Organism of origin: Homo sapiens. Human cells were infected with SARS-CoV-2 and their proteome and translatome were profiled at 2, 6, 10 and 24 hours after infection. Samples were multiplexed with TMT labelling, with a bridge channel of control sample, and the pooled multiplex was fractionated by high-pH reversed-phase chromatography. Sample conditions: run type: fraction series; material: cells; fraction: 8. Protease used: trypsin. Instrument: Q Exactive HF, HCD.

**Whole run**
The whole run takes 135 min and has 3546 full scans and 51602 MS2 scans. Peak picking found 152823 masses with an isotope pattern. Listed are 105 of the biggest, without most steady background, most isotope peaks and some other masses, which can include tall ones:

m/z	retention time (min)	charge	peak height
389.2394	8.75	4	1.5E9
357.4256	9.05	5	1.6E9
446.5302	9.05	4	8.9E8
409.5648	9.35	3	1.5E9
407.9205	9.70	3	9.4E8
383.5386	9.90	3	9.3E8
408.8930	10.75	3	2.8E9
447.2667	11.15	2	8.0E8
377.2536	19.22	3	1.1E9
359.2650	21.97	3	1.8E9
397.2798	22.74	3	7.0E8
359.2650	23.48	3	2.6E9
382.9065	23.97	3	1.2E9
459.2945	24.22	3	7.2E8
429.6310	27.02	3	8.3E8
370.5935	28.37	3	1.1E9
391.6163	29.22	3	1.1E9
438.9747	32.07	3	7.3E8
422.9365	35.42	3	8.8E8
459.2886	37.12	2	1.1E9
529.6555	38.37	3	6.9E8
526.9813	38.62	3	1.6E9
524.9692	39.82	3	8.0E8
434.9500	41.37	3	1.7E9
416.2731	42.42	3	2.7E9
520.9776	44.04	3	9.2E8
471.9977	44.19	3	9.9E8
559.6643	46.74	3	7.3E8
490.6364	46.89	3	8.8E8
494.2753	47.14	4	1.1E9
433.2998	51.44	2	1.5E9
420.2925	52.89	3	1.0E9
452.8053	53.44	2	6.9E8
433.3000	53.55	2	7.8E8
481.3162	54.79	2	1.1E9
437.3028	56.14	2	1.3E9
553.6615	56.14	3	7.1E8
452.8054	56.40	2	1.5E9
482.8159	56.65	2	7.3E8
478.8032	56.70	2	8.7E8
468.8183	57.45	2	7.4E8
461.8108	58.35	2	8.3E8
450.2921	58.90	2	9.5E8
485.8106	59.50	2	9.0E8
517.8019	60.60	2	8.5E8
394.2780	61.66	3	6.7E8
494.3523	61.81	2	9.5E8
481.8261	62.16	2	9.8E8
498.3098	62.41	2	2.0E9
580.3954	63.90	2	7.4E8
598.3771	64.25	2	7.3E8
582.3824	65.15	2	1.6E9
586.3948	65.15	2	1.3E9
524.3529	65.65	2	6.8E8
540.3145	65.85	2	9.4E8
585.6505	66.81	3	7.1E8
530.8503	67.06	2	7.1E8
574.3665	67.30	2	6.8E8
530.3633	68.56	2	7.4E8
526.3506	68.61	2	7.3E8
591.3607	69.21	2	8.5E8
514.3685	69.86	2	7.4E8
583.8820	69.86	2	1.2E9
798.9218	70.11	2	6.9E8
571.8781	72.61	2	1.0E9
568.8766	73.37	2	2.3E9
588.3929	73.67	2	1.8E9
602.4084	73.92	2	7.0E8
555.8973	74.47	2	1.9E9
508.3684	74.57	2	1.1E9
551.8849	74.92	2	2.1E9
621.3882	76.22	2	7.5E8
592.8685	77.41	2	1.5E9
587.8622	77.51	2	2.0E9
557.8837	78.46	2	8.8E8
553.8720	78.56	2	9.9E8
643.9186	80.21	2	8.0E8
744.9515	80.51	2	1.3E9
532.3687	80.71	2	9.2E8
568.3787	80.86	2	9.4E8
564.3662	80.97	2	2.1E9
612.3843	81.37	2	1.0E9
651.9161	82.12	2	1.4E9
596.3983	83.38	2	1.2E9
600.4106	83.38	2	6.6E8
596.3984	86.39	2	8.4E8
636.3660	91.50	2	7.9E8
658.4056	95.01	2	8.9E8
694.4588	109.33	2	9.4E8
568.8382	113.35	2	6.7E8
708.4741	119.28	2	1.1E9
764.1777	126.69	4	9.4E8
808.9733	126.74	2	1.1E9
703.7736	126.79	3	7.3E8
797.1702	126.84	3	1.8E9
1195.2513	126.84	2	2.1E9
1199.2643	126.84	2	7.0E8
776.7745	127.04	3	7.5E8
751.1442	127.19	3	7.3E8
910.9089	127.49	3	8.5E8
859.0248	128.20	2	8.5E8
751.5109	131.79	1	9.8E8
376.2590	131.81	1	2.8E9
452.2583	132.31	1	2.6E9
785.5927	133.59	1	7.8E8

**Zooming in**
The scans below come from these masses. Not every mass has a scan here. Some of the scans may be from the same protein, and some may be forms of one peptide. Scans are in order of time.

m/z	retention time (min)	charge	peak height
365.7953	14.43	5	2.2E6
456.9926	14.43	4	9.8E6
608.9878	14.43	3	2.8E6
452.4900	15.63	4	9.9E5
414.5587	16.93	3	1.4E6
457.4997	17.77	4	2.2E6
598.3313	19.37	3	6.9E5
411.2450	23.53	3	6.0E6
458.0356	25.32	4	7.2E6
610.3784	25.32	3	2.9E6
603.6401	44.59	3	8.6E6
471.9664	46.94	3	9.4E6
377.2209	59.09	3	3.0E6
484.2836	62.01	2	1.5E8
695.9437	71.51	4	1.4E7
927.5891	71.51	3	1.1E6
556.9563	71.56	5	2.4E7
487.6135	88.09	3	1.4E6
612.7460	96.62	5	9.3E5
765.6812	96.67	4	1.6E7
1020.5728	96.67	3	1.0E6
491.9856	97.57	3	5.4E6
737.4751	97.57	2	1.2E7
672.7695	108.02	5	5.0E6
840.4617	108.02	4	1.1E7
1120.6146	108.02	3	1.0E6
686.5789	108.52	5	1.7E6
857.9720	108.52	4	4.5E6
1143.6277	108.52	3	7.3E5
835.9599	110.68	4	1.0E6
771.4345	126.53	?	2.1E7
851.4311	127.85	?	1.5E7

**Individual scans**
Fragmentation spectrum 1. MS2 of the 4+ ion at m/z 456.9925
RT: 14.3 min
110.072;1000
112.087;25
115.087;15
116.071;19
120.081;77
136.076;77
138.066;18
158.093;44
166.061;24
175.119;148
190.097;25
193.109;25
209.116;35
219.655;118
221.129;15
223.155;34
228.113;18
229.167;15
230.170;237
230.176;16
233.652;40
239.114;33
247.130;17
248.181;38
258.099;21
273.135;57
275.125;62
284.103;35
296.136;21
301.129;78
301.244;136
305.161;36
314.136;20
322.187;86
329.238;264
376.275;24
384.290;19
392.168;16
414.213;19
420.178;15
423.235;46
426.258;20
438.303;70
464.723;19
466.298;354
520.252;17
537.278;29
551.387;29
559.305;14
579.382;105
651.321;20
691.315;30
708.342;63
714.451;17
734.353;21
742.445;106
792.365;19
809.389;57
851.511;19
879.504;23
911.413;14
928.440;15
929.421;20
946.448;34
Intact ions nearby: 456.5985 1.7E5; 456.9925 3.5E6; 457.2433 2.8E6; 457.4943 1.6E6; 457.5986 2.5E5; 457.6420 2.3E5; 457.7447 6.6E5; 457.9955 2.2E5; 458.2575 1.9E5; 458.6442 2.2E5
Peptide candidates: {"(+229.16)-VHIYHHTGNNTFR": 0.99}
Annotation:
175.119	y1+
322.187	y2+
423.235	y3+
537.278	y4+
651.321	y5+
708.342	y6+
809.389	y7+
946.448	y8+
329.238	b1+
466.298	b2+
233.652	b2++
579.382	b3+
742.445	b4+
879.504	b5+
559.305	b7++
158.093	y1-NH3+
305.161	y2-NH3+
520.252	y4-NH3+
691.315	y6-NH3+
792.365	y7-NH3+
928.440	y8-H2O+
929.421	y8-NH3+
464.723	y8-H2O++
301.244	a1+
438.303	a2+
551.387	a3+
714.451	a4+
851.511	a5+
239.114	internal HT
247.130	internal HH-CO
273.135	internal YH-CO
275.125	internal HH
296.136	internal HTG
301.129	internal YH
414.213	internal HIY
110.072	immonium H
112.087	immonium R-NH3
120.081	immonium F
136.076	immonium Y
230.170	cleaved tag

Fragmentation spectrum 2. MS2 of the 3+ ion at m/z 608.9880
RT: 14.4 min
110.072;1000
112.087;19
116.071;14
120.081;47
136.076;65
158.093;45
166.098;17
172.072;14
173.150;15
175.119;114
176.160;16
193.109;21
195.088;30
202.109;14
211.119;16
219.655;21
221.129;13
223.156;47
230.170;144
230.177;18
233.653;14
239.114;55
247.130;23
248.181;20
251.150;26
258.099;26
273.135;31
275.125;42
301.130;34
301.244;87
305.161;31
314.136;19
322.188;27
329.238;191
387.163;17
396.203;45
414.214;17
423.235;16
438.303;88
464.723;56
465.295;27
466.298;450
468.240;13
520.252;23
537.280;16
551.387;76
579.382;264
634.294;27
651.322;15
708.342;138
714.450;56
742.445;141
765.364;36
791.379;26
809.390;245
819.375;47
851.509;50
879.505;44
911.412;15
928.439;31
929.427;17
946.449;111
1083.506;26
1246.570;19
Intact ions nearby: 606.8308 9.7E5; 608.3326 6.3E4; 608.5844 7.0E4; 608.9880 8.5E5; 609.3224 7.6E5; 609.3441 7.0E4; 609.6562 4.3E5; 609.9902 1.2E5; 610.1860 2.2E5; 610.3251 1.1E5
Same neutral mass as scan 1, at another charge and at about the same time. Recurring here: that scan's y1+, y2+, y3+, y4+, y5+, y6+, y7+ and y8+.
Peptide candidates: {"(+229.16)-VHIYHHTGNNTFR": 0.99}
Annotation:
175.119	y1+
322.188	y2+
423.235	y3+
537.280	y4+
651.322	y5+
708.342	y6+
809.390	y7+
946.449	y8+
1083.506	y9+
1246.570	y10+
329.238	b1+
466.298	b2+
233.653	b2++
579.382	b3+
742.445	b4+
879.505	b5+
158.093	y1-NH3+
305.161	y2-NH3+
520.252	y4-NH3+
634.294	y5-NH3+
791.379	y7-H2O+
928.439	y8-H2O+
929.427	y8-NH3+
464.723	y8-H2O++
301.244	a1+
438.303	a2+
551.387	a3+
714.450	a4+
851.509	a5+
172.072	internal GN
211.119	internal HT-CO
223.156	internal HI-CO
239.114	internal HT
247.130	internal HH-CO
251.150	internal HI
273.135	internal YH-CO
275.125	internal HH
301.130	internal YH
387.163	internal TGNN
414.214	internal HIY
110.072	immonium H
112.087	immonium R-NH3
120.081	immonium F
136.076	immonium Y
230.170	cleaved tag

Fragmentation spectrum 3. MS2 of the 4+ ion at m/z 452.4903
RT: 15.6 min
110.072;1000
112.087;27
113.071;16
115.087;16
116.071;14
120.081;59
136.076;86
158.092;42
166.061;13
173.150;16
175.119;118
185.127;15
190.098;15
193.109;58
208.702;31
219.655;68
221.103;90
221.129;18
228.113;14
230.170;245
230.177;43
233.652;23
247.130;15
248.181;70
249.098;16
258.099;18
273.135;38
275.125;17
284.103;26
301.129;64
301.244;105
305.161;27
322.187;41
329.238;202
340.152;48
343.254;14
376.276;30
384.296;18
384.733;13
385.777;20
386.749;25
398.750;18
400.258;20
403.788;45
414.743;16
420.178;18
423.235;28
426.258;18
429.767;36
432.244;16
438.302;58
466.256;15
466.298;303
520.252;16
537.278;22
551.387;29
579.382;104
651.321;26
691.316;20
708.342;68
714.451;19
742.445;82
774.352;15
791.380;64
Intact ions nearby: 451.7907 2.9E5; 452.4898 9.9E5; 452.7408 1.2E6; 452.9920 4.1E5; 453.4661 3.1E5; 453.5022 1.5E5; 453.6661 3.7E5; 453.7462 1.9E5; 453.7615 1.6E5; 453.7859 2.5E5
Compared with scan 1, the neutral mass is about 18.01 Da lighter. Recurring here: scan 1's b3+, b4+, y1+, y2+, y3+, y4+, y5+ and y6+. Shifted by that mass: that scan's y7+ to 791.380.
Peptide candidates: {"(+229.16)-VHIYHHT(-18.01)GNNTFR": 0.90}
Annotation:
175.119	y1+
322.187	y2+
423.235	y3+
537.278	y4+
651.321	y5+
708.342	y6+
791.380	y7+
329.238	b1+
466.298	b2+
233.652	b2++
579.382	b3+
742.445	b4+
158.092	y1-NH3+
305.161	y2-NH3+
520.252	y4-NH3+
691.316	y6-NH3+
774.352	y7-NH3+
301.244	a1+
438.302	a2+
551.387	a3+
714.451	a4+
193.109	internal HT(-18.01)-CO
221.103	internal HT(-18.01)
247.130	internal HH-CO
273.135	internal YH-CO
275.125	internal HH
301.129	internal YH
110.072	immonium H
112.087	immonium R-NH3
120.081	immonium F
136.076	immonium Y
230.170	cleaved tag

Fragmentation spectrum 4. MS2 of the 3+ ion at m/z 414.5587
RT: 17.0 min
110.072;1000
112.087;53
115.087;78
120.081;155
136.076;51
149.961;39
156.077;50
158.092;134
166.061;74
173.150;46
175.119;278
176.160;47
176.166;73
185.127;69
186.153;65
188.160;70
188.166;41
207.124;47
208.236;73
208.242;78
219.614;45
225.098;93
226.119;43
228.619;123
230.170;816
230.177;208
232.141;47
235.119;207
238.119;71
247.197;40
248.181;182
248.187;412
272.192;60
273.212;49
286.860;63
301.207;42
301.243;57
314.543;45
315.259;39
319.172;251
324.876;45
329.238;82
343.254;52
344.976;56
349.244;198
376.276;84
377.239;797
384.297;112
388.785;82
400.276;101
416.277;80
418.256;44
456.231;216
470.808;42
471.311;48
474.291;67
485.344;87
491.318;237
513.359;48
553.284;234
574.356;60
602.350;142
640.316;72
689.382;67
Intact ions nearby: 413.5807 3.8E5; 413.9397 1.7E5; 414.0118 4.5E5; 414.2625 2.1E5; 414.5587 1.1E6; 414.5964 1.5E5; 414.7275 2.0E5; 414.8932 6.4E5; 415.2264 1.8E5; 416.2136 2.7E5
Peptide candidates: {"(+229.16)-FPQSPHSGR": 0.99}
Annotation:
175.119	y1+
232.141	y2+
319.172	y3+
456.231	y4+
228.619	y4++
553.284	y5+
640.316	y6+
377.239	b1+
474.291	b2+
602.350	b3+
689.382	b4+
158.092	y1-NH3+
219.614	y4-H2O++
349.244	a1+
574.356	a3+
207.124	internal PH-CO
225.098	internal HS
226.119	internal PQ
235.119	internal PH
110.072	immonium H
112.087	immonium R-NH3
120.081	immonium F
230.170	cleaved tag

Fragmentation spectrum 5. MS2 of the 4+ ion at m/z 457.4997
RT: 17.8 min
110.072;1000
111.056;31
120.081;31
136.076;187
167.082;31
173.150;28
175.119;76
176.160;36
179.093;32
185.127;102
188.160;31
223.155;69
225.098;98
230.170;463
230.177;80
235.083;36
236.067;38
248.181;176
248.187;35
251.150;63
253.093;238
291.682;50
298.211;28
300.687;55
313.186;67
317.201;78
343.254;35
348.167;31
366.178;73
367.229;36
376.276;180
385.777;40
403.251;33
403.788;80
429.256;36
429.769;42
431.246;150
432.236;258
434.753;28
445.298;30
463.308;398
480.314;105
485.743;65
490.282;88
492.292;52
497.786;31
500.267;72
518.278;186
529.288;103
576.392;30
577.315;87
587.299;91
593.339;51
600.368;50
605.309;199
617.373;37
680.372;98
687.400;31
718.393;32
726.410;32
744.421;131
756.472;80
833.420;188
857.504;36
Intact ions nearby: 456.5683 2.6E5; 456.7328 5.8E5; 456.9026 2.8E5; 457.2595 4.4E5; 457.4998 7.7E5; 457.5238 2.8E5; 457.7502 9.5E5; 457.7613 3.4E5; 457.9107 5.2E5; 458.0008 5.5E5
Peptide candidates: {"(+229.16)-SNSSIDHLGSHSK(+229.16)": 0.99}
Annotation:
376.276	y1+
463.308	y2+
600.368	y3+
300.687	y3++
687.400	y4+
744.421	y5+
857.504	y6+
429.256	y6++
497.786	y7++
317.201	b1+
431.246	b2+
518.278	b3+
605.309	b4+
718.393	b5+
833.420	b6+
485.743	b7++
445.298	y2-H2O+
223.155	y2-H2O++
291.682	y3-H2O++
726.410	y5-H2O+
500.267	b3-H2O+
587.299	b4-H2O+
403.251	a2+
490.282	a3+
577.315	a4+
225.098	internal SH
251.150	internal HL
253.093	internal DH
366.178	internal IDH
110.072	immonium H
230.170	cleaved tag

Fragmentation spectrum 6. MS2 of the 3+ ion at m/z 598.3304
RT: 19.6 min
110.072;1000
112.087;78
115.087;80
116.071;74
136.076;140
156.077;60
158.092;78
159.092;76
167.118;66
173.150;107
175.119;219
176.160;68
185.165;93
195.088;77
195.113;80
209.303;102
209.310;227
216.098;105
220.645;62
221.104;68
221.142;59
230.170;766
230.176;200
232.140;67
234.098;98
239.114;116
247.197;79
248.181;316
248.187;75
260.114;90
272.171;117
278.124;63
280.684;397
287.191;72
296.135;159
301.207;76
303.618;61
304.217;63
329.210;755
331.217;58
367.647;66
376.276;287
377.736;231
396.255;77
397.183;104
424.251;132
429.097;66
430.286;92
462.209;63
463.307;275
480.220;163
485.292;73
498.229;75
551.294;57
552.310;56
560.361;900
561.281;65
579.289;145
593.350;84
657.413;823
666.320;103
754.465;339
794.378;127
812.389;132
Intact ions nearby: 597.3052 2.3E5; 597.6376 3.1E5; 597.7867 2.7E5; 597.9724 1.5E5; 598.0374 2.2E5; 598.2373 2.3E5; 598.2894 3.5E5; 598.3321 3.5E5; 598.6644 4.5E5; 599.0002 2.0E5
Peptide candidates: {"GTHTTVSQVQPPPSK(+229.16)": 0.99}
Annotation:
376.276	y1+
463.307	y2+
560.361	y3+
280.684	y3++
657.413	y4+
329.210	y4++
754.465	y5+
377.736	y5++
296.135	b3+
397.183	b4+
498.229	b5+
812.389	b8+
272.171	y3-NH3++
278.124	b3-H2O+
480.220	b5-H2O+
579.289	b6-H2O+
666.320	b7-H2O+
794.378	b8-H2O+
167.118	internal PP-CO
195.113	internal PP
216.098	internal SQ
221.104	internal TH-H2O
239.114	internal TH
110.072	immonium H
230.170	cleaved tag

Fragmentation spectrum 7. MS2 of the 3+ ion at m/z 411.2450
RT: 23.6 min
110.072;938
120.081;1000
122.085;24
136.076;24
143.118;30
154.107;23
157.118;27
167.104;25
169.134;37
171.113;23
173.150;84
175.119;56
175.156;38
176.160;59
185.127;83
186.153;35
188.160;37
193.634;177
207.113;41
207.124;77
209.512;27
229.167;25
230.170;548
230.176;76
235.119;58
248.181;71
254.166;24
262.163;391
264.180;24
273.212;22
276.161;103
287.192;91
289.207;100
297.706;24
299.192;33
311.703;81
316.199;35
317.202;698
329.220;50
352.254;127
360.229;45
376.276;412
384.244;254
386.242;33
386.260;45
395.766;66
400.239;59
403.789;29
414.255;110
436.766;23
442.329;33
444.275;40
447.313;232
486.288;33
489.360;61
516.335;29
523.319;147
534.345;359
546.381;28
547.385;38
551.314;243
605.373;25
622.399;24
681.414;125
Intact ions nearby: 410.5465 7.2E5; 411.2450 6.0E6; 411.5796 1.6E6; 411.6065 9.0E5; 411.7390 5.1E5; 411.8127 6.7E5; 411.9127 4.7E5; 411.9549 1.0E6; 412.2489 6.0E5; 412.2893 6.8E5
Peptide candidates: {"(+229.16)-SPHFSAK(+229.16)": 0.98}
Annotation:
376.276	y1+
447.313	y2+
534.345	y3+
681.414	y4+
317.202	b1+
414.255	b2+
551.314	b3+
276.161	b3++
516.335	y3-H2O+
289.207	a1+
386.260	a2+
523.319	a3+
207.124	internal PH-CO
235.119	internal PH
110.072	immonium H
120.081	immonium F
230.170	cleaved tag

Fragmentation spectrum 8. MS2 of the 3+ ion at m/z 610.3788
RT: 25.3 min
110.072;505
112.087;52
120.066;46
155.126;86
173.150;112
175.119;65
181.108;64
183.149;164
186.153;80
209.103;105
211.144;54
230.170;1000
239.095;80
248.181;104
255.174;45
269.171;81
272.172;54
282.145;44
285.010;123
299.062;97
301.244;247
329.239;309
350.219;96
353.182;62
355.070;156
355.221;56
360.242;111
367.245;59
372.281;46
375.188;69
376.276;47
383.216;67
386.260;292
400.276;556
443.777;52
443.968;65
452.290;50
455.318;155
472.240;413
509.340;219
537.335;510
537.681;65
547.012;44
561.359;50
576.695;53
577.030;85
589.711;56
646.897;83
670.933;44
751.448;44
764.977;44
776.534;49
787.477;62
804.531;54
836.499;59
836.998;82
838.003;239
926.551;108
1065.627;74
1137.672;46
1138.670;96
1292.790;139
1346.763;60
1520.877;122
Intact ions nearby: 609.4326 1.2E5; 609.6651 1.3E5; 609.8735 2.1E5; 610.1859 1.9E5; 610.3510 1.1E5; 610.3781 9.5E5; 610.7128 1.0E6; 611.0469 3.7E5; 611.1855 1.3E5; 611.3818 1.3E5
Peptide candidates: {"(+229.16)-VAHPIRPK(+229.16)PPSAT": 0.99}
Annotation:
120.066	y1+
375.188	y4+
472.240	y5+
926.551	y7+
1292.790	y10+
646.897	y10++
329.239	b1+
400.276	b2+
537.335	b3+
269.171	b3++
452.290	b6++
1065.627	y8-NH3+
443.777	b6-NH3++
670.933	b8-NH3++
301.244	a1+
372.281	a2+
509.340	a3+
181.108	internal AH-CO
183.149	internal PI-CO
209.103	internal AH
211.144	internal PI
282.145	internal PPS
353.182	internal PPSA
367.245	internal PIR
455.318	internal PK(+229.16)
110.072	immonium H
112.087	immonium R-NH3
230.170	cleaved tag

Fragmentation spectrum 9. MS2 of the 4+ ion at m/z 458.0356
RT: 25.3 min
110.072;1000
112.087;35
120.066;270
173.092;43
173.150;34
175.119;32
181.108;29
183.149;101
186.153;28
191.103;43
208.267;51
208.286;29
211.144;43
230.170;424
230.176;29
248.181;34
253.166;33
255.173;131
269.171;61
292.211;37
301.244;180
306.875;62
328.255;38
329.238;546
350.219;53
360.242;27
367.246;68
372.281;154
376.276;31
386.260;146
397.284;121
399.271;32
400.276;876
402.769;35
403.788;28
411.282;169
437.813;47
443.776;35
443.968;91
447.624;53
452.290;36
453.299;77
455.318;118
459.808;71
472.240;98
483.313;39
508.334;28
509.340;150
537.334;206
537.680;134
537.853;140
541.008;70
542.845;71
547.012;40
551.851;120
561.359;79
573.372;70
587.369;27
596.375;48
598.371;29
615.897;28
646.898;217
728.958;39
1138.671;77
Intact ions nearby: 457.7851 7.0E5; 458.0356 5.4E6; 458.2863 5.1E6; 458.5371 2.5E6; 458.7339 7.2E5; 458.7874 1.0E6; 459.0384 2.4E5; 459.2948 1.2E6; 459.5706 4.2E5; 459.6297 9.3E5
Same neutral mass as scan 8, at another charge and at about the same time. Shared peaks include scan 8's b1+, b2+, b3+, b3++, b6++, y1+, y5+ and y10++.
Peptide candidates: {"(+229.16)-VAHPIRPK(+229.16)PPSAT": 0.99}
Annotation:
120.066	y1+
191.103	y2+
472.240	y5+
598.371	y9++
646.898	y10++
329.238	b1+
400.276	b2+
537.334	b3+
269.171	b3++
452.290	b6++
453.299	b8+++
547.012	b11+++
173.092	y2-H2O+
443.776	b6-NH3++
301.244	a1+
372.281	a2+
509.340	a3+
183.149	internal PI-CO
211.144	internal PI
367.246	internal PIR
455.318	internal PK(+229.16)
110.072	immonium H
112.087	immonium R-NH3
230.170	cleaved tag

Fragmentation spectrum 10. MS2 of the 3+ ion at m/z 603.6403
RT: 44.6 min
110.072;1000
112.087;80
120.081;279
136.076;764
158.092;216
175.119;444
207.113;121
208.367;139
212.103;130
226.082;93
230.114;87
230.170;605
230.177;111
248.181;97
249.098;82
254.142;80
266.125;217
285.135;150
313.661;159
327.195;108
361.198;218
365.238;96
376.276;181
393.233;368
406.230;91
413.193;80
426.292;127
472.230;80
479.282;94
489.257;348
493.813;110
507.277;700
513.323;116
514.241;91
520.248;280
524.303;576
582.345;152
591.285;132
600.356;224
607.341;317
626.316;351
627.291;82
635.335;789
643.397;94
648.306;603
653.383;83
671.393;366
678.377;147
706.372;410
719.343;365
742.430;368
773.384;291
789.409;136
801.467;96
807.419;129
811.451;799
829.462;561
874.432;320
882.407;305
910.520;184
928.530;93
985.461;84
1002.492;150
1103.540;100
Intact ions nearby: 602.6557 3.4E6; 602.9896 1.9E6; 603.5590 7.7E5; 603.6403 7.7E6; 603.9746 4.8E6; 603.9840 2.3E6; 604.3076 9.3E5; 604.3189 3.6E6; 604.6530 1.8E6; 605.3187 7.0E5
Peptide candidates: {"(+229.16)-YNQATQTFHQWR": 0.99}
Annotation:
175.119	y1+
361.198	y2+
489.257	y3+
626.316	y4+
313.661	y4++
773.384	y5+
874.432	y6+
1002.492	y7+
1103.540	y8+
393.233	b1+
507.277	b2+
635.335	b3+
706.372	b4+
807.419	b5+
158.092	y1-NH3+
472.230	y3-NH3+
985.461	y7-NH3+
789.409	b5-H2O+
365.238	a1+
479.282	a2+
607.341	a3+
678.377	a4+
212.103	internal TQ-H2O
230.114	internal TQ
266.125	internal HQ
285.135	internal FH
413.193	internal FHQ
514.241	internal QTFH
110.072	immonium H
112.087	immonium R-NH3
120.081	immonium F
136.076	immonium Y
230.170	cleaved tag

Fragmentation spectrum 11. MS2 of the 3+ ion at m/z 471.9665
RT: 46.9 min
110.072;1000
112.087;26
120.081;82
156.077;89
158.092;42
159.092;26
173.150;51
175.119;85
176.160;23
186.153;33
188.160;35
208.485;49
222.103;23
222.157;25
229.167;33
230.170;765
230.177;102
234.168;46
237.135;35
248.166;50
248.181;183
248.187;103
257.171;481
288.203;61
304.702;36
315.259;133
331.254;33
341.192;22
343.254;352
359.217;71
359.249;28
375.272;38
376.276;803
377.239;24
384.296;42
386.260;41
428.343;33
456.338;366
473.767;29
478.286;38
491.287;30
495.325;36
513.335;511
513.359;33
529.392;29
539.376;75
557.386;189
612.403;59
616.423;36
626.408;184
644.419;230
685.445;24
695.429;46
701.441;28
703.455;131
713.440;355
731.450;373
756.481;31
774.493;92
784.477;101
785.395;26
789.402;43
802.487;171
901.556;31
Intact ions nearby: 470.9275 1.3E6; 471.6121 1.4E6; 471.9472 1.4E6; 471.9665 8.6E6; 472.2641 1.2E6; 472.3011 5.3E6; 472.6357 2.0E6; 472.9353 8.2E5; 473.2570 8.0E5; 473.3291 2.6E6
Peptide candidates: {"(+229.16)-LLTSSAVHK(+229.16)": 0.99}
Annotation:
376.276	y1+
513.335	y2+
257.171	y2++
612.403	y3+
343.254	b1+
456.338	b2+
557.386	b3+
644.419	b4+
731.450	b5+
802.487	b6+
901.556	b7+
359.249	y1-NH3+
495.325	y2-H2O+
539.376	b3-H2O+
626.408	b4-H2O+
713.440	b5-H2O+
784.477	b6-H2O+
315.259	a1+
428.343	a2+
529.392	a3+
616.423	a4+
703.455	a5+
774.493	a6+
237.135	internal VH
110.072	immonium H
230.170	cleaved tag

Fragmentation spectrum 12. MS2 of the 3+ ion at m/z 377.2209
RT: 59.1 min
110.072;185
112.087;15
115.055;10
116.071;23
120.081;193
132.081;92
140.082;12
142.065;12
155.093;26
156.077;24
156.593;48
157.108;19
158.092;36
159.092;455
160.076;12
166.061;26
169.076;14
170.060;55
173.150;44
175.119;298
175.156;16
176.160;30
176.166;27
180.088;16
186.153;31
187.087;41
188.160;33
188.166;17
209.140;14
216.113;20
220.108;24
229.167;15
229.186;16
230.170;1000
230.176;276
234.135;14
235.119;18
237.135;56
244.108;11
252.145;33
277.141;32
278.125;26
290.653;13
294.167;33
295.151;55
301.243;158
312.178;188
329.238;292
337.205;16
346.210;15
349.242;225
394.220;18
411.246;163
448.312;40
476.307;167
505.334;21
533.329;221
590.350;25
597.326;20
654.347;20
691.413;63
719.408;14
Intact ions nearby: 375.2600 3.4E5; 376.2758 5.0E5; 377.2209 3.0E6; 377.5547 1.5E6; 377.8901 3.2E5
Peptide candidates: {"(+229.16)-VFGWVHR": 0.99}
Annotation:
175.119	y1+
312.178	y2+
156.593	y2++
411.246	y3+
597.326	y4+
654.347	y5+
329.238	b1+
476.307	b2+
533.329	b3+
719.408	b4+
157.108	y1-H2O+
158.092	y1-NH3+
294.167	y2-H2O+
295.151	y2-NH3+
394.220	y3-NH3+
290.653	y4-NH3++
301.243	a1+
448.312	a2+
505.334	a3+
691.413	a4+
209.140	internal VH-CO
216.113	internal GW-CO
237.135	internal VH
244.108	internal GW
110.072	immonium H
112.087	immonium R-NH3
120.081	immonium F
159.092	immonium W
230.170	cleaved tag

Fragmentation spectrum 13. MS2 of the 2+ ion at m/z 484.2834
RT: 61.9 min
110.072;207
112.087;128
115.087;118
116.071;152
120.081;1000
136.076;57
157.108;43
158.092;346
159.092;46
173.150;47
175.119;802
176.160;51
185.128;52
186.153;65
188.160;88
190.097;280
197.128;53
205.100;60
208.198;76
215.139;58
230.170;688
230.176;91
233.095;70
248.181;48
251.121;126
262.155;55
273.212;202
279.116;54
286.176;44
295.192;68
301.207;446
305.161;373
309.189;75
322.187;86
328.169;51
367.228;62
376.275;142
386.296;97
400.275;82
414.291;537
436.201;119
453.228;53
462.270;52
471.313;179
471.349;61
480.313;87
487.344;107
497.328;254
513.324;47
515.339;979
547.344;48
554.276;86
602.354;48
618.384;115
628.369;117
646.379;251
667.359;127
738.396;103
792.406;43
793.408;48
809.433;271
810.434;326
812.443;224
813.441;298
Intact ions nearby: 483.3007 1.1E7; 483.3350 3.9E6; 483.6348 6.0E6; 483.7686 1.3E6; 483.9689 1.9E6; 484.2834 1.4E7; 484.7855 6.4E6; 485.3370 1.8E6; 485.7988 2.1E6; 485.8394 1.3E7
Peptide candidates: unknown

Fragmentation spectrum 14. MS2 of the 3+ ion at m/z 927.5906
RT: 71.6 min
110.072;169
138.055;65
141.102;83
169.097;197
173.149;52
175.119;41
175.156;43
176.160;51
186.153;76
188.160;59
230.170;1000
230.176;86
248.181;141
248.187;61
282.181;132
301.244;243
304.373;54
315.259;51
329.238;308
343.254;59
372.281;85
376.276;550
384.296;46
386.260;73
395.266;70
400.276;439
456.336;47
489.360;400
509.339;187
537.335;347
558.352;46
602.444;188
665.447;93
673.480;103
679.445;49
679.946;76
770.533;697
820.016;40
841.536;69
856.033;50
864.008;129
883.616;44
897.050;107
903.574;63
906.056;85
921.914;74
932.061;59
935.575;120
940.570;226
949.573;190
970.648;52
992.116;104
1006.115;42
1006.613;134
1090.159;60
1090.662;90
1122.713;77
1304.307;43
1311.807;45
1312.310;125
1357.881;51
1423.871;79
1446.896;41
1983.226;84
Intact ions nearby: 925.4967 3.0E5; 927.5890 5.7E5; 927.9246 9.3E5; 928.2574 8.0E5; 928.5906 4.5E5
Relative to scan 8, this peptide measures about 951.64 Da heavier. Recurring here: that scan's b1+, b2+ and b3+. Moved by the same mass, divided by the ion's charge: that scan's y5+ to 1423.871 (y12+ here), y10++ to 1122.713 (y17++ here).
Peptide candidates: {"(+229.16)-VAHPIRPK(+229.16)PPSATSIPAILK(+229.16)": 0.99}
Annotation:
376.276	y1+
489.360	y2+
602.444	y3+
673.480	y4+
770.533	y5+
883.616	y6+
970.648	y7+
1423.871	y12+
1122.713	y17++
329.238	b1+
400.276	b2+
537.335	b3+
903.574	b6+
1357.881	b8+
679.445	b8++
820.016	b11++
906.056	b13++
949.573	b14++
1006.115	b15++
1090.159	b17++
897.050	b13-H2O++
940.570	b14-H2O++
301.244	a1+
372.281	a2+
509.339	a3+
921.914	prec-NH3+++
141.102	internal PA-CO
169.097	internal PA
282.181	internal IPA
395.266	internal IPAI
110.072	immonium H
230.170	cleaved tag
679.946	b8++ 13C
1090.662	b17++ 13C

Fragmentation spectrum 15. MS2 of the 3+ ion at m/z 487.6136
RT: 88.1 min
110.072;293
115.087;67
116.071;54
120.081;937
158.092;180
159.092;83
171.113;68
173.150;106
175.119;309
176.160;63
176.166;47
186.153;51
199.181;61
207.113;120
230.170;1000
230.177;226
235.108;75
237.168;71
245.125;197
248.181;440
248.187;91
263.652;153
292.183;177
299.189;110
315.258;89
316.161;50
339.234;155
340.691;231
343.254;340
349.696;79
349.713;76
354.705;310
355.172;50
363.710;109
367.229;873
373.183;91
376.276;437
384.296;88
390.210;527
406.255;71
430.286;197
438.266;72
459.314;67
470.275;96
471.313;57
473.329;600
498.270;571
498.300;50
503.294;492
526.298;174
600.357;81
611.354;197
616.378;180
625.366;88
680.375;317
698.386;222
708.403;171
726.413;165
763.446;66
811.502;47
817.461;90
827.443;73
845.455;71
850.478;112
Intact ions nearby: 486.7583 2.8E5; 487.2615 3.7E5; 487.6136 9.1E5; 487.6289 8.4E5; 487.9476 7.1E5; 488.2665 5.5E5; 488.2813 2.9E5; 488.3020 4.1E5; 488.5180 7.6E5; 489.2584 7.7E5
Peptide candidates: {"(+229.16)-HMISFLLGASR": 0.99}
Annotation:
175.119	y1+
390.210	y4+
503.294	y5+
616.378	y6+
763.446	y7+
850.478	y8+
367.229	b1+
498.270	b2+
611.354	b3+
698.386	b4+
349.696	b4++
845.455	b5+
158.092	y1-NH3+
245.125	y2-NH3+
316.161	y3-NH3+
373.183	y4-NH3+
680.375	b4-H2O+
340.691	b4-H2O++
827.443	b5-H2O+
339.234	a1+
470.275	a2+
817.461	a5+
171.113	internal LG
207.113	internal SF-CO
235.108	internal SF
110.072	immonium H
120.081	immonium F
230.170	cleaved tag

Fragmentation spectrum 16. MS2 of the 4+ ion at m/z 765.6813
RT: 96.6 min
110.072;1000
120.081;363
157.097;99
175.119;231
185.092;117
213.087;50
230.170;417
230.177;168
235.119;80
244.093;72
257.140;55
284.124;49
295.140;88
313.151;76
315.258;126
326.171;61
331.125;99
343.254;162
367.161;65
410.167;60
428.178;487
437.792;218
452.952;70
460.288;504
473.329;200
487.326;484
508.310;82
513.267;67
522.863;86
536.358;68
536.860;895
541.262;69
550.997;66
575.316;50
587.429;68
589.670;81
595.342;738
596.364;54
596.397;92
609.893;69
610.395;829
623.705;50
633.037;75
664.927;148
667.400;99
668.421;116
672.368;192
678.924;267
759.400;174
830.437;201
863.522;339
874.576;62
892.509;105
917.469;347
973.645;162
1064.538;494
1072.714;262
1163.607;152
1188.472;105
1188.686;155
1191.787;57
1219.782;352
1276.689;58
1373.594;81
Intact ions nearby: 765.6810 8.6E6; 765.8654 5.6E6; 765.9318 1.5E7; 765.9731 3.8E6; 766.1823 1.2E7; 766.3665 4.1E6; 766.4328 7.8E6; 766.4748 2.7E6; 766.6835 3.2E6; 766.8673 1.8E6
Peptide candidates: {"(+229.16)-K(+229.16)VTSVVFHPSQDLVFSASPDATIR": 0.99}
Annotation:
175.119	y1+
460.288	y4+
575.316	y5+
672.368	y6+
759.400	y7+
830.437	y8+
917.469	y9+
1064.538	y10+
1163.607	y11+
1276.689	y12+
587.429	b1+
874.576	b4+
437.792	b4++
973.645	b5+
487.326	b5++
1072.714	b6+
536.860	b6++
1219.782	b7+
610.395	b7++
678.924	b8++
452.952	b8+++
892.509	b12++
595.342	b12+++
633.037	b13+++
1191.787	a7+
157.097	internal PS-CO
185.092	internal PS
213.087	internal PD
235.119	internal HP
244.093	internal QD
284.124	internal PDA
295.140	internal PSQ-H2O
313.151	internal PSQ
331.125	internal SQD
428.178	internal PSQD
541.262	internal PSQDL
110.072	immonium H
120.081	immonium F
230.170	cleaved tag

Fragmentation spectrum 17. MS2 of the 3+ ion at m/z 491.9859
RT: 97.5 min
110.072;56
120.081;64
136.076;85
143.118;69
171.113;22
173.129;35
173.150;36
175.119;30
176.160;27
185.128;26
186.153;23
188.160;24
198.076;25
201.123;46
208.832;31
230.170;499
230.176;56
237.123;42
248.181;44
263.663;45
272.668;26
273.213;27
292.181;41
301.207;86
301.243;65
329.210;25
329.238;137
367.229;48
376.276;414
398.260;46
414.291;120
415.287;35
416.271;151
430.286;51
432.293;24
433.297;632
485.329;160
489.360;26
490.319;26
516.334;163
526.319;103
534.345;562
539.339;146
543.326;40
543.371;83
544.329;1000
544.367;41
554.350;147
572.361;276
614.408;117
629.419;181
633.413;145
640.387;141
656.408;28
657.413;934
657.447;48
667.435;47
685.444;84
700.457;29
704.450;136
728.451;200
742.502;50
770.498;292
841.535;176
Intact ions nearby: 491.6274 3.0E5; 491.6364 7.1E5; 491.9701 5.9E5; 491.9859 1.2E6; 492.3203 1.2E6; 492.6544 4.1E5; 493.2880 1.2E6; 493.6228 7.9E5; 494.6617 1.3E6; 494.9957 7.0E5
Peptide candidates: {"(+229.16)-VSQLLAVTGK(+229.16)": 0.99}
Annotation:
376.276	y1+
433.297	y2+
534.345	y3+
633.413	y4+
704.450	y5+
329.238	b1+
416.271	b2+
544.329	b3+
657.413	b4+
770.498	b5+
841.535	b6+
415.287	y2-H2O+
398.260	b2-H2O+
526.319	b3-H2O+
640.387	b4-NH3+
301.243	a1+
516.334	a3+
629.419	a4+
742.502	a5+
143.118	internal AV-CO
171.113	internal AV
173.129	internal VT-CO
185.128	internal LA
201.123	internal VT
230.170	cleaved tag

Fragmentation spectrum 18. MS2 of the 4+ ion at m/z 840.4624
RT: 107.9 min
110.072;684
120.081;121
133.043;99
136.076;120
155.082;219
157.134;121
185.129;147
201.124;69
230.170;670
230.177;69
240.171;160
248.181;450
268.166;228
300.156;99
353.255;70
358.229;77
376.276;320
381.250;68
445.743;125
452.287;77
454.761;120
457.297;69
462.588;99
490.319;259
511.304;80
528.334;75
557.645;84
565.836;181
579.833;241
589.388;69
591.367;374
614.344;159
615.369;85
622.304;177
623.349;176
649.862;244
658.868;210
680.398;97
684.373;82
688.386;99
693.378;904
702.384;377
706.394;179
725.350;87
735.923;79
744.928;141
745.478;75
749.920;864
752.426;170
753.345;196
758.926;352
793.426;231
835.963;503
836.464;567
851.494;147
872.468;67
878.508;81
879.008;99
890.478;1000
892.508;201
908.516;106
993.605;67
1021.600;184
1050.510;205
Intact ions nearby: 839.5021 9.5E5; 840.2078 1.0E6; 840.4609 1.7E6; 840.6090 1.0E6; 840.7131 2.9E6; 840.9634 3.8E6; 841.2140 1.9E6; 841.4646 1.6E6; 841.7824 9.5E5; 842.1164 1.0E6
Peptide candidates: {"(+229.16)-QVASHVGLHSASIPGILALDLC(+57.02)PSDTNK(+229.16)": 0.99}
Annotation:
376.276	y1+
490.319	y2+
591.367	y3+
706.394	y4+
793.426	y5+
890.478	y6+
445.743	y6++
1050.510	y7+
358.229	b1+
457.297	b2+
528.334	b3+
615.369	b4+
752.426	b5+
851.494	b6+
908.516	b7+
454.761	b7++
1021.600	b8+
511.304	b8++
579.833	b9++
623.349	b10++
658.868	b11++
702.384	b12++
758.926	b13++
835.963	b15++
557.645	b15+++
892.508	b16++
688.386	y4-H2O+
872.468	y6-H2O+
614.344	b10-H2O++
649.862	b11-H2O++
693.378	b12-H2O++
749.920	b13-H2O++
993.605	a8+
155.082	internal PG
157.134	internal LA-CO
185.129	internal LA
201.124	internal SI
268.166	internal IPG
300.156	internal ALD
381.250	internal IPGI
452.287	internal PGILA
110.072	immonium H
133.043	immonium C(cam)
230.170	cleaved tag
836.464	b15++ 13C

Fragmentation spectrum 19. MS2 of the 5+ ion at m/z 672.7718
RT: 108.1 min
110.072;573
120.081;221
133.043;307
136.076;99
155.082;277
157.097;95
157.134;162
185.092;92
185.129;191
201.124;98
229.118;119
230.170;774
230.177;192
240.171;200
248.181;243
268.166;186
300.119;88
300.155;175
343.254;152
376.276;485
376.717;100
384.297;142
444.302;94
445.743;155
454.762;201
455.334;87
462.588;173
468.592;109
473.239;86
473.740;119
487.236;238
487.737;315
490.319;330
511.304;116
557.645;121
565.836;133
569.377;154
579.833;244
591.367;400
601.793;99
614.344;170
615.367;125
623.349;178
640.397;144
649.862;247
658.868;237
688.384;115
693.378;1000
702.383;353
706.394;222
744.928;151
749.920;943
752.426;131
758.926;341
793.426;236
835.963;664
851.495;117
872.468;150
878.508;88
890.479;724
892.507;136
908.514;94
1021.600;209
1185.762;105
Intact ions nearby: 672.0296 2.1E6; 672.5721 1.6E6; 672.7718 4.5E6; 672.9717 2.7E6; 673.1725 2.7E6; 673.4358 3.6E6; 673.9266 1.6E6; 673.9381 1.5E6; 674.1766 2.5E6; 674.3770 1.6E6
Peptide candidates: {"(+229.16)-QVASHVGLHSASIPGILALDLC(+57.02)PSDTNK(+229.16) selected as M+1": 0.99}
Annotation:
376.276	y1+
490.319	y2+
591.367	y3+
706.394	y4+
793.426	y5+
890.479	y6+
445.743	y6++
615.367	b4+
752.426	b5+
376.717	b5++
851.495	b6+
908.514	b7+
454.762	b7++
1021.600	b8+
511.304	b8++
579.833	b9++
623.349	b10++
658.868	b11++
702.383	b12++
468.592	b12+++
758.926	b13++
835.963	b15++
557.645	b15+++
892.507	b16++
688.384	y4-H2O+
872.468	y6-H2O+
614.344	b10-H2O++
649.862	b11-H2O++
693.378	b12-H2O++
749.920	b13-H2O++
155.082	internal PG
157.097	internal VG
157.134	internal LA-CO
185.092	internal PS
185.129	internal LA
201.124	internal SI
229.118	internal LD
268.166	internal IPG
300.119	internal PSD
300.155	internal ALD
110.072	immonium H
133.043	immonium C(cam)
230.170	cleaved tag

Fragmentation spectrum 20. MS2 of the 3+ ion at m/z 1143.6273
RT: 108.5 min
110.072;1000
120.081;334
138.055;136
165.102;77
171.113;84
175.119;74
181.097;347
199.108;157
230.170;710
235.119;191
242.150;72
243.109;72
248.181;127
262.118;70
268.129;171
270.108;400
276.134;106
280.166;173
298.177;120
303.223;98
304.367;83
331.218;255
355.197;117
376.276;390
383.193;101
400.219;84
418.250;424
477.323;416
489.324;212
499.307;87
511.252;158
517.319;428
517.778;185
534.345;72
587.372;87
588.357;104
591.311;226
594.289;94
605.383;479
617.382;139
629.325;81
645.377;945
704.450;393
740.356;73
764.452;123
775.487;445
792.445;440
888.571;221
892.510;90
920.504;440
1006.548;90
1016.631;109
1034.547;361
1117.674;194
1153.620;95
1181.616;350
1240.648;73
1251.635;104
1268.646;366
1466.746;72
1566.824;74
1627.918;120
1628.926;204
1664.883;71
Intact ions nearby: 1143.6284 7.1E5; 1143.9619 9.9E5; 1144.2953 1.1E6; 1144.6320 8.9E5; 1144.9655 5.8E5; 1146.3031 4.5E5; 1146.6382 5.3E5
Peptide candidates: {"(+229.16)-TSVQFQNFSPTVVHPGDLQTQLAVQTK(+229.16)": 0.99}
Annotation:
376.276	y1+
477.323	y2+
605.383	y3+
704.450	y4+
775.487	y5+
888.571	y6+
1016.631	y7+
1117.674	y8+
1627.918	y13+
331.218	b1+
418.250	b2+
517.319	b3+
645.377	b4+
792.445	b5+
920.504	b6+
1034.547	b7+
1181.616	b8+
1268.646	b9+
1466.746	b11+
1664.883	b13+
587.372	y3-H2O+
588.357	y3-NH3+
499.307	b3-H2O+
303.223	a1+
489.324	a3+
617.382	a4+
764.452	a5+
892.510	a6+
1006.548	a7+
1153.620	a8+
1240.648	a9+
171.113	internal AV
181.097	internal PT-H2O
199.108	internal PT
235.119	internal HP
242.150	internal LQ
243.109	internal QN
262.118	internal NF
270.108	internal PGD
276.134	internal QF
280.166	internal PTV-H2O
298.177	internal PTV
383.193	internal PGDL
400.219	internal AVQT
511.252	internal PGDLQ
110.072	immonium H
120.081	immonium F
230.170	cleaved tag
1628.926	y13+ 13C

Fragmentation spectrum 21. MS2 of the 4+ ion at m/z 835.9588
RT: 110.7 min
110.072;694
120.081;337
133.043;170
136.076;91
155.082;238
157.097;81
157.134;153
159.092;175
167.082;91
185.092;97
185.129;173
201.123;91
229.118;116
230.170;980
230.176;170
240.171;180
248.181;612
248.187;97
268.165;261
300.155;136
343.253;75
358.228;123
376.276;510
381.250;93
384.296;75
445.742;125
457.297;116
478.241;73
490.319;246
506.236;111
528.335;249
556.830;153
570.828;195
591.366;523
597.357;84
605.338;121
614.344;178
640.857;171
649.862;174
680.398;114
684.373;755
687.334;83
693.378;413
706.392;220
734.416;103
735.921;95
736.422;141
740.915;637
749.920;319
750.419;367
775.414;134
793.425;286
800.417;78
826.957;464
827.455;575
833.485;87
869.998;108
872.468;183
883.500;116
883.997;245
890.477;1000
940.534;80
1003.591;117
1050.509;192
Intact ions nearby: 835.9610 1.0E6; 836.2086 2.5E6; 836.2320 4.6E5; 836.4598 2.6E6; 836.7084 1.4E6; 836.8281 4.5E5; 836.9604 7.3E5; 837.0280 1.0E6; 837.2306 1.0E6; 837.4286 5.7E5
Against scan 18, this peptide measures about 18.01 Da lighter. The peaks in common include that scan's y1+, y2+, y3+, y4+, y5+, y6+, y6++ and y7+. Moved by the same mass, divided by the ion's charge: that scan's b4+ to 597.357, b5+ to 734.416, b6+ to 833.485, b8+ to 1003.591, b9++ to 570.828.
Peptide candidates: {"(+229.16)-QVAS(-18.01)HVGLHSASIPGILALDLC(+57.02)PSDTNK(+229.16)": 0.85}
Annotation:
376.276	y1+
490.319	y2+
591.366	y3+
706.392	y4+
793.425	y5+
890.477	y6+
445.742	y6++
1050.509	y7+
358.228	b1+
457.297	b2+
528.335	b3+
597.357	b4+
734.416	b5+
833.485	b6+
1003.591	b8+
570.828	b9++
614.344	b10++
649.862	b11++
693.378	b12++
749.920	b13++
826.957	b15++
883.500	b16++
775.414	y5-H2O+
872.468	y6-H2O+
605.338	b10-H2O++
640.857	b11-H2O++
684.373	b12-H2O++
740.915	b13-H2O++
155.082	internal PG
157.097	internal VG
157.134	internal LA-CO
167.082	internal PS-H2O
185.092	internal PS
185.129	internal LA
201.123	internal SI
229.118	internal LD
268.165	internal IPG
300.155	internal ALD
381.250	internal IPGI
110.072	immonium H
133.043	immonium C(cam)
230.170	cleaved tag
750.419	b13++ 13C
827.455	b15++ 13C

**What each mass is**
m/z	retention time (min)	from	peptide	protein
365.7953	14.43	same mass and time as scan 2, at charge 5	(+229.16)-VHIYHHTGNNTFR	ENAH
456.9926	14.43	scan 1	(+229.16)-VHIYHHTGNNTFR	ENAH
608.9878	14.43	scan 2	(+229.16)-VHIYHHTGNNTFR	ENAH
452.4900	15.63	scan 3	(+229.16)-VHIYHHT(-18.01)GNNTFR	ENAH
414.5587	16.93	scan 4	(+229.16)-FPQSPHSGR	SHROOM2
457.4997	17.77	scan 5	(+229.16)-SNSSIDHLGSHSK(+229.16)	SHROOM2
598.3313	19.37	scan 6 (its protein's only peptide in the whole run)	GTHTTVSQVQPPPSK(+229.16)	NCKIPSD (rests on one peptide)
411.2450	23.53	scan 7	(+229.16)-SPHFSAK(+229.16)	USP24
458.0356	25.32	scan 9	(+229.16)-VAHPIRPK(+229.16)PPSAT	PRPF19
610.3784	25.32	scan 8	(+229.16)-VAHPIRPK(+229.16)PPSAT	PRPF19
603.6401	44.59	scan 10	(+229.16)-YNQATQTFHQWR	ENAH
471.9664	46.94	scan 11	(+229.16)-LLTSSAVHK(+229.16)	USP24
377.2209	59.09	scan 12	(+229.16)-VFGWVHR	NARS1
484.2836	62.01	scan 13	unassigned	-
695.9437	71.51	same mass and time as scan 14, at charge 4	(+229.16)-VAHPIRPK(+229.16)PPSATSIPAILK(+229.16)	PRPF19
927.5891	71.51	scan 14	(+229.16)-VAHPIRPK(+229.16)PPSATSIPAILK(+229.16)	PRPF19
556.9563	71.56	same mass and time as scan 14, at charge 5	(+229.16)-VAHPIRPK(+229.16)PPSATSIPAILK(+229.16)	PRPF19
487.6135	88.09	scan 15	(+229.16)-HMISFLLGASR	USP24
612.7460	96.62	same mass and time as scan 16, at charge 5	(+229.16)-K(+229.16)VTSVVFHPSQDLVFSASPDATIR	PRPF19
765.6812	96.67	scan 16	(+229.16)-K(+229.16)VTSVVFHPSQDLVFSASPDATIR	PRPF19
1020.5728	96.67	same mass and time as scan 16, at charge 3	(+229.16)-K(+229.16)VTSVVFHPSQDLVFSASPDATIR	PRPF19
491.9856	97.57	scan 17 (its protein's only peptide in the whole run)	(+229.16)-VSQLLAVTGK(+229.16)	CBFB (rests on one peptide)
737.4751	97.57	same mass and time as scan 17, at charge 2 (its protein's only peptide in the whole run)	(+229.16)-VSQLLAVTGK(+229.16)	CBFB (rests on one peptide)
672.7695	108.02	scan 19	(+229.16)-QVASHVGLHSASIPGILALDLC(+57.02)PSDTNK(+229.16) selected as M+1	PRPF19
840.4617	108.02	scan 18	(+229.16)-QVASHVGLHSASIPGILALDLC(+57.02)PSDTNK(+229.16)	PRPF19
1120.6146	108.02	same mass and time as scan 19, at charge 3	(+229.16)-QVASHVGLHSASIPGILALDLC(+57.02)PSDTNK(+229.16) selected as M+1	PRPF19
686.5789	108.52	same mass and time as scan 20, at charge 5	(+229.16)-TSVQFQNFSPTVVHPGDLQTQLAVQTK(+229.16)	AP2A1
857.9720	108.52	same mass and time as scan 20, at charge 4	(+229.16)-TSVQFQNFSPTVVHPGDLQTQLAVQTK(+229.16)	AP2A1
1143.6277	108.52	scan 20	(+229.16)-TSVQFQNFSPTVVHPGDLQTQLAVQTK(+229.16)	AP2A1
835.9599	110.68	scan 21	(+229.16)-QVAS(-18.01)HVGLHSASIPGILALDLC(+57.02)PSDTNK(+229.16)	PRPF19
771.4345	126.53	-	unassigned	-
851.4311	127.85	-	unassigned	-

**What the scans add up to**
- Scans 1, 2, 3 and 10: 2 peptides of Protein enabled homolog (ENAH, Q8N8S7). These scans cover residues 35-47 and 70-81 of its 591 residues.
- Scans 4 and 5: 2 peptides of Protein Shroom2 (SHROOM2, Q13796). These scans cover residues 193-205 and 419-427 of its 1616 residues.
- Scans 7, 11 and 15: 3 peptides of Ubiquitin carboxyl-terminal hydrolase 24 (USP24, Q9UPU5). These scans cover residues 187-195, 397-403 and 2311-2321 of its 2620 residues.
- Scans 8, 9, 14, 16, 18, 19 and 21: 4 peptides of Pre-mRNA-processing factor 19 (PRPF19, Q9UMS4). These scans cover residues 57-76, 209-236 and 266-289 of its 504 residues.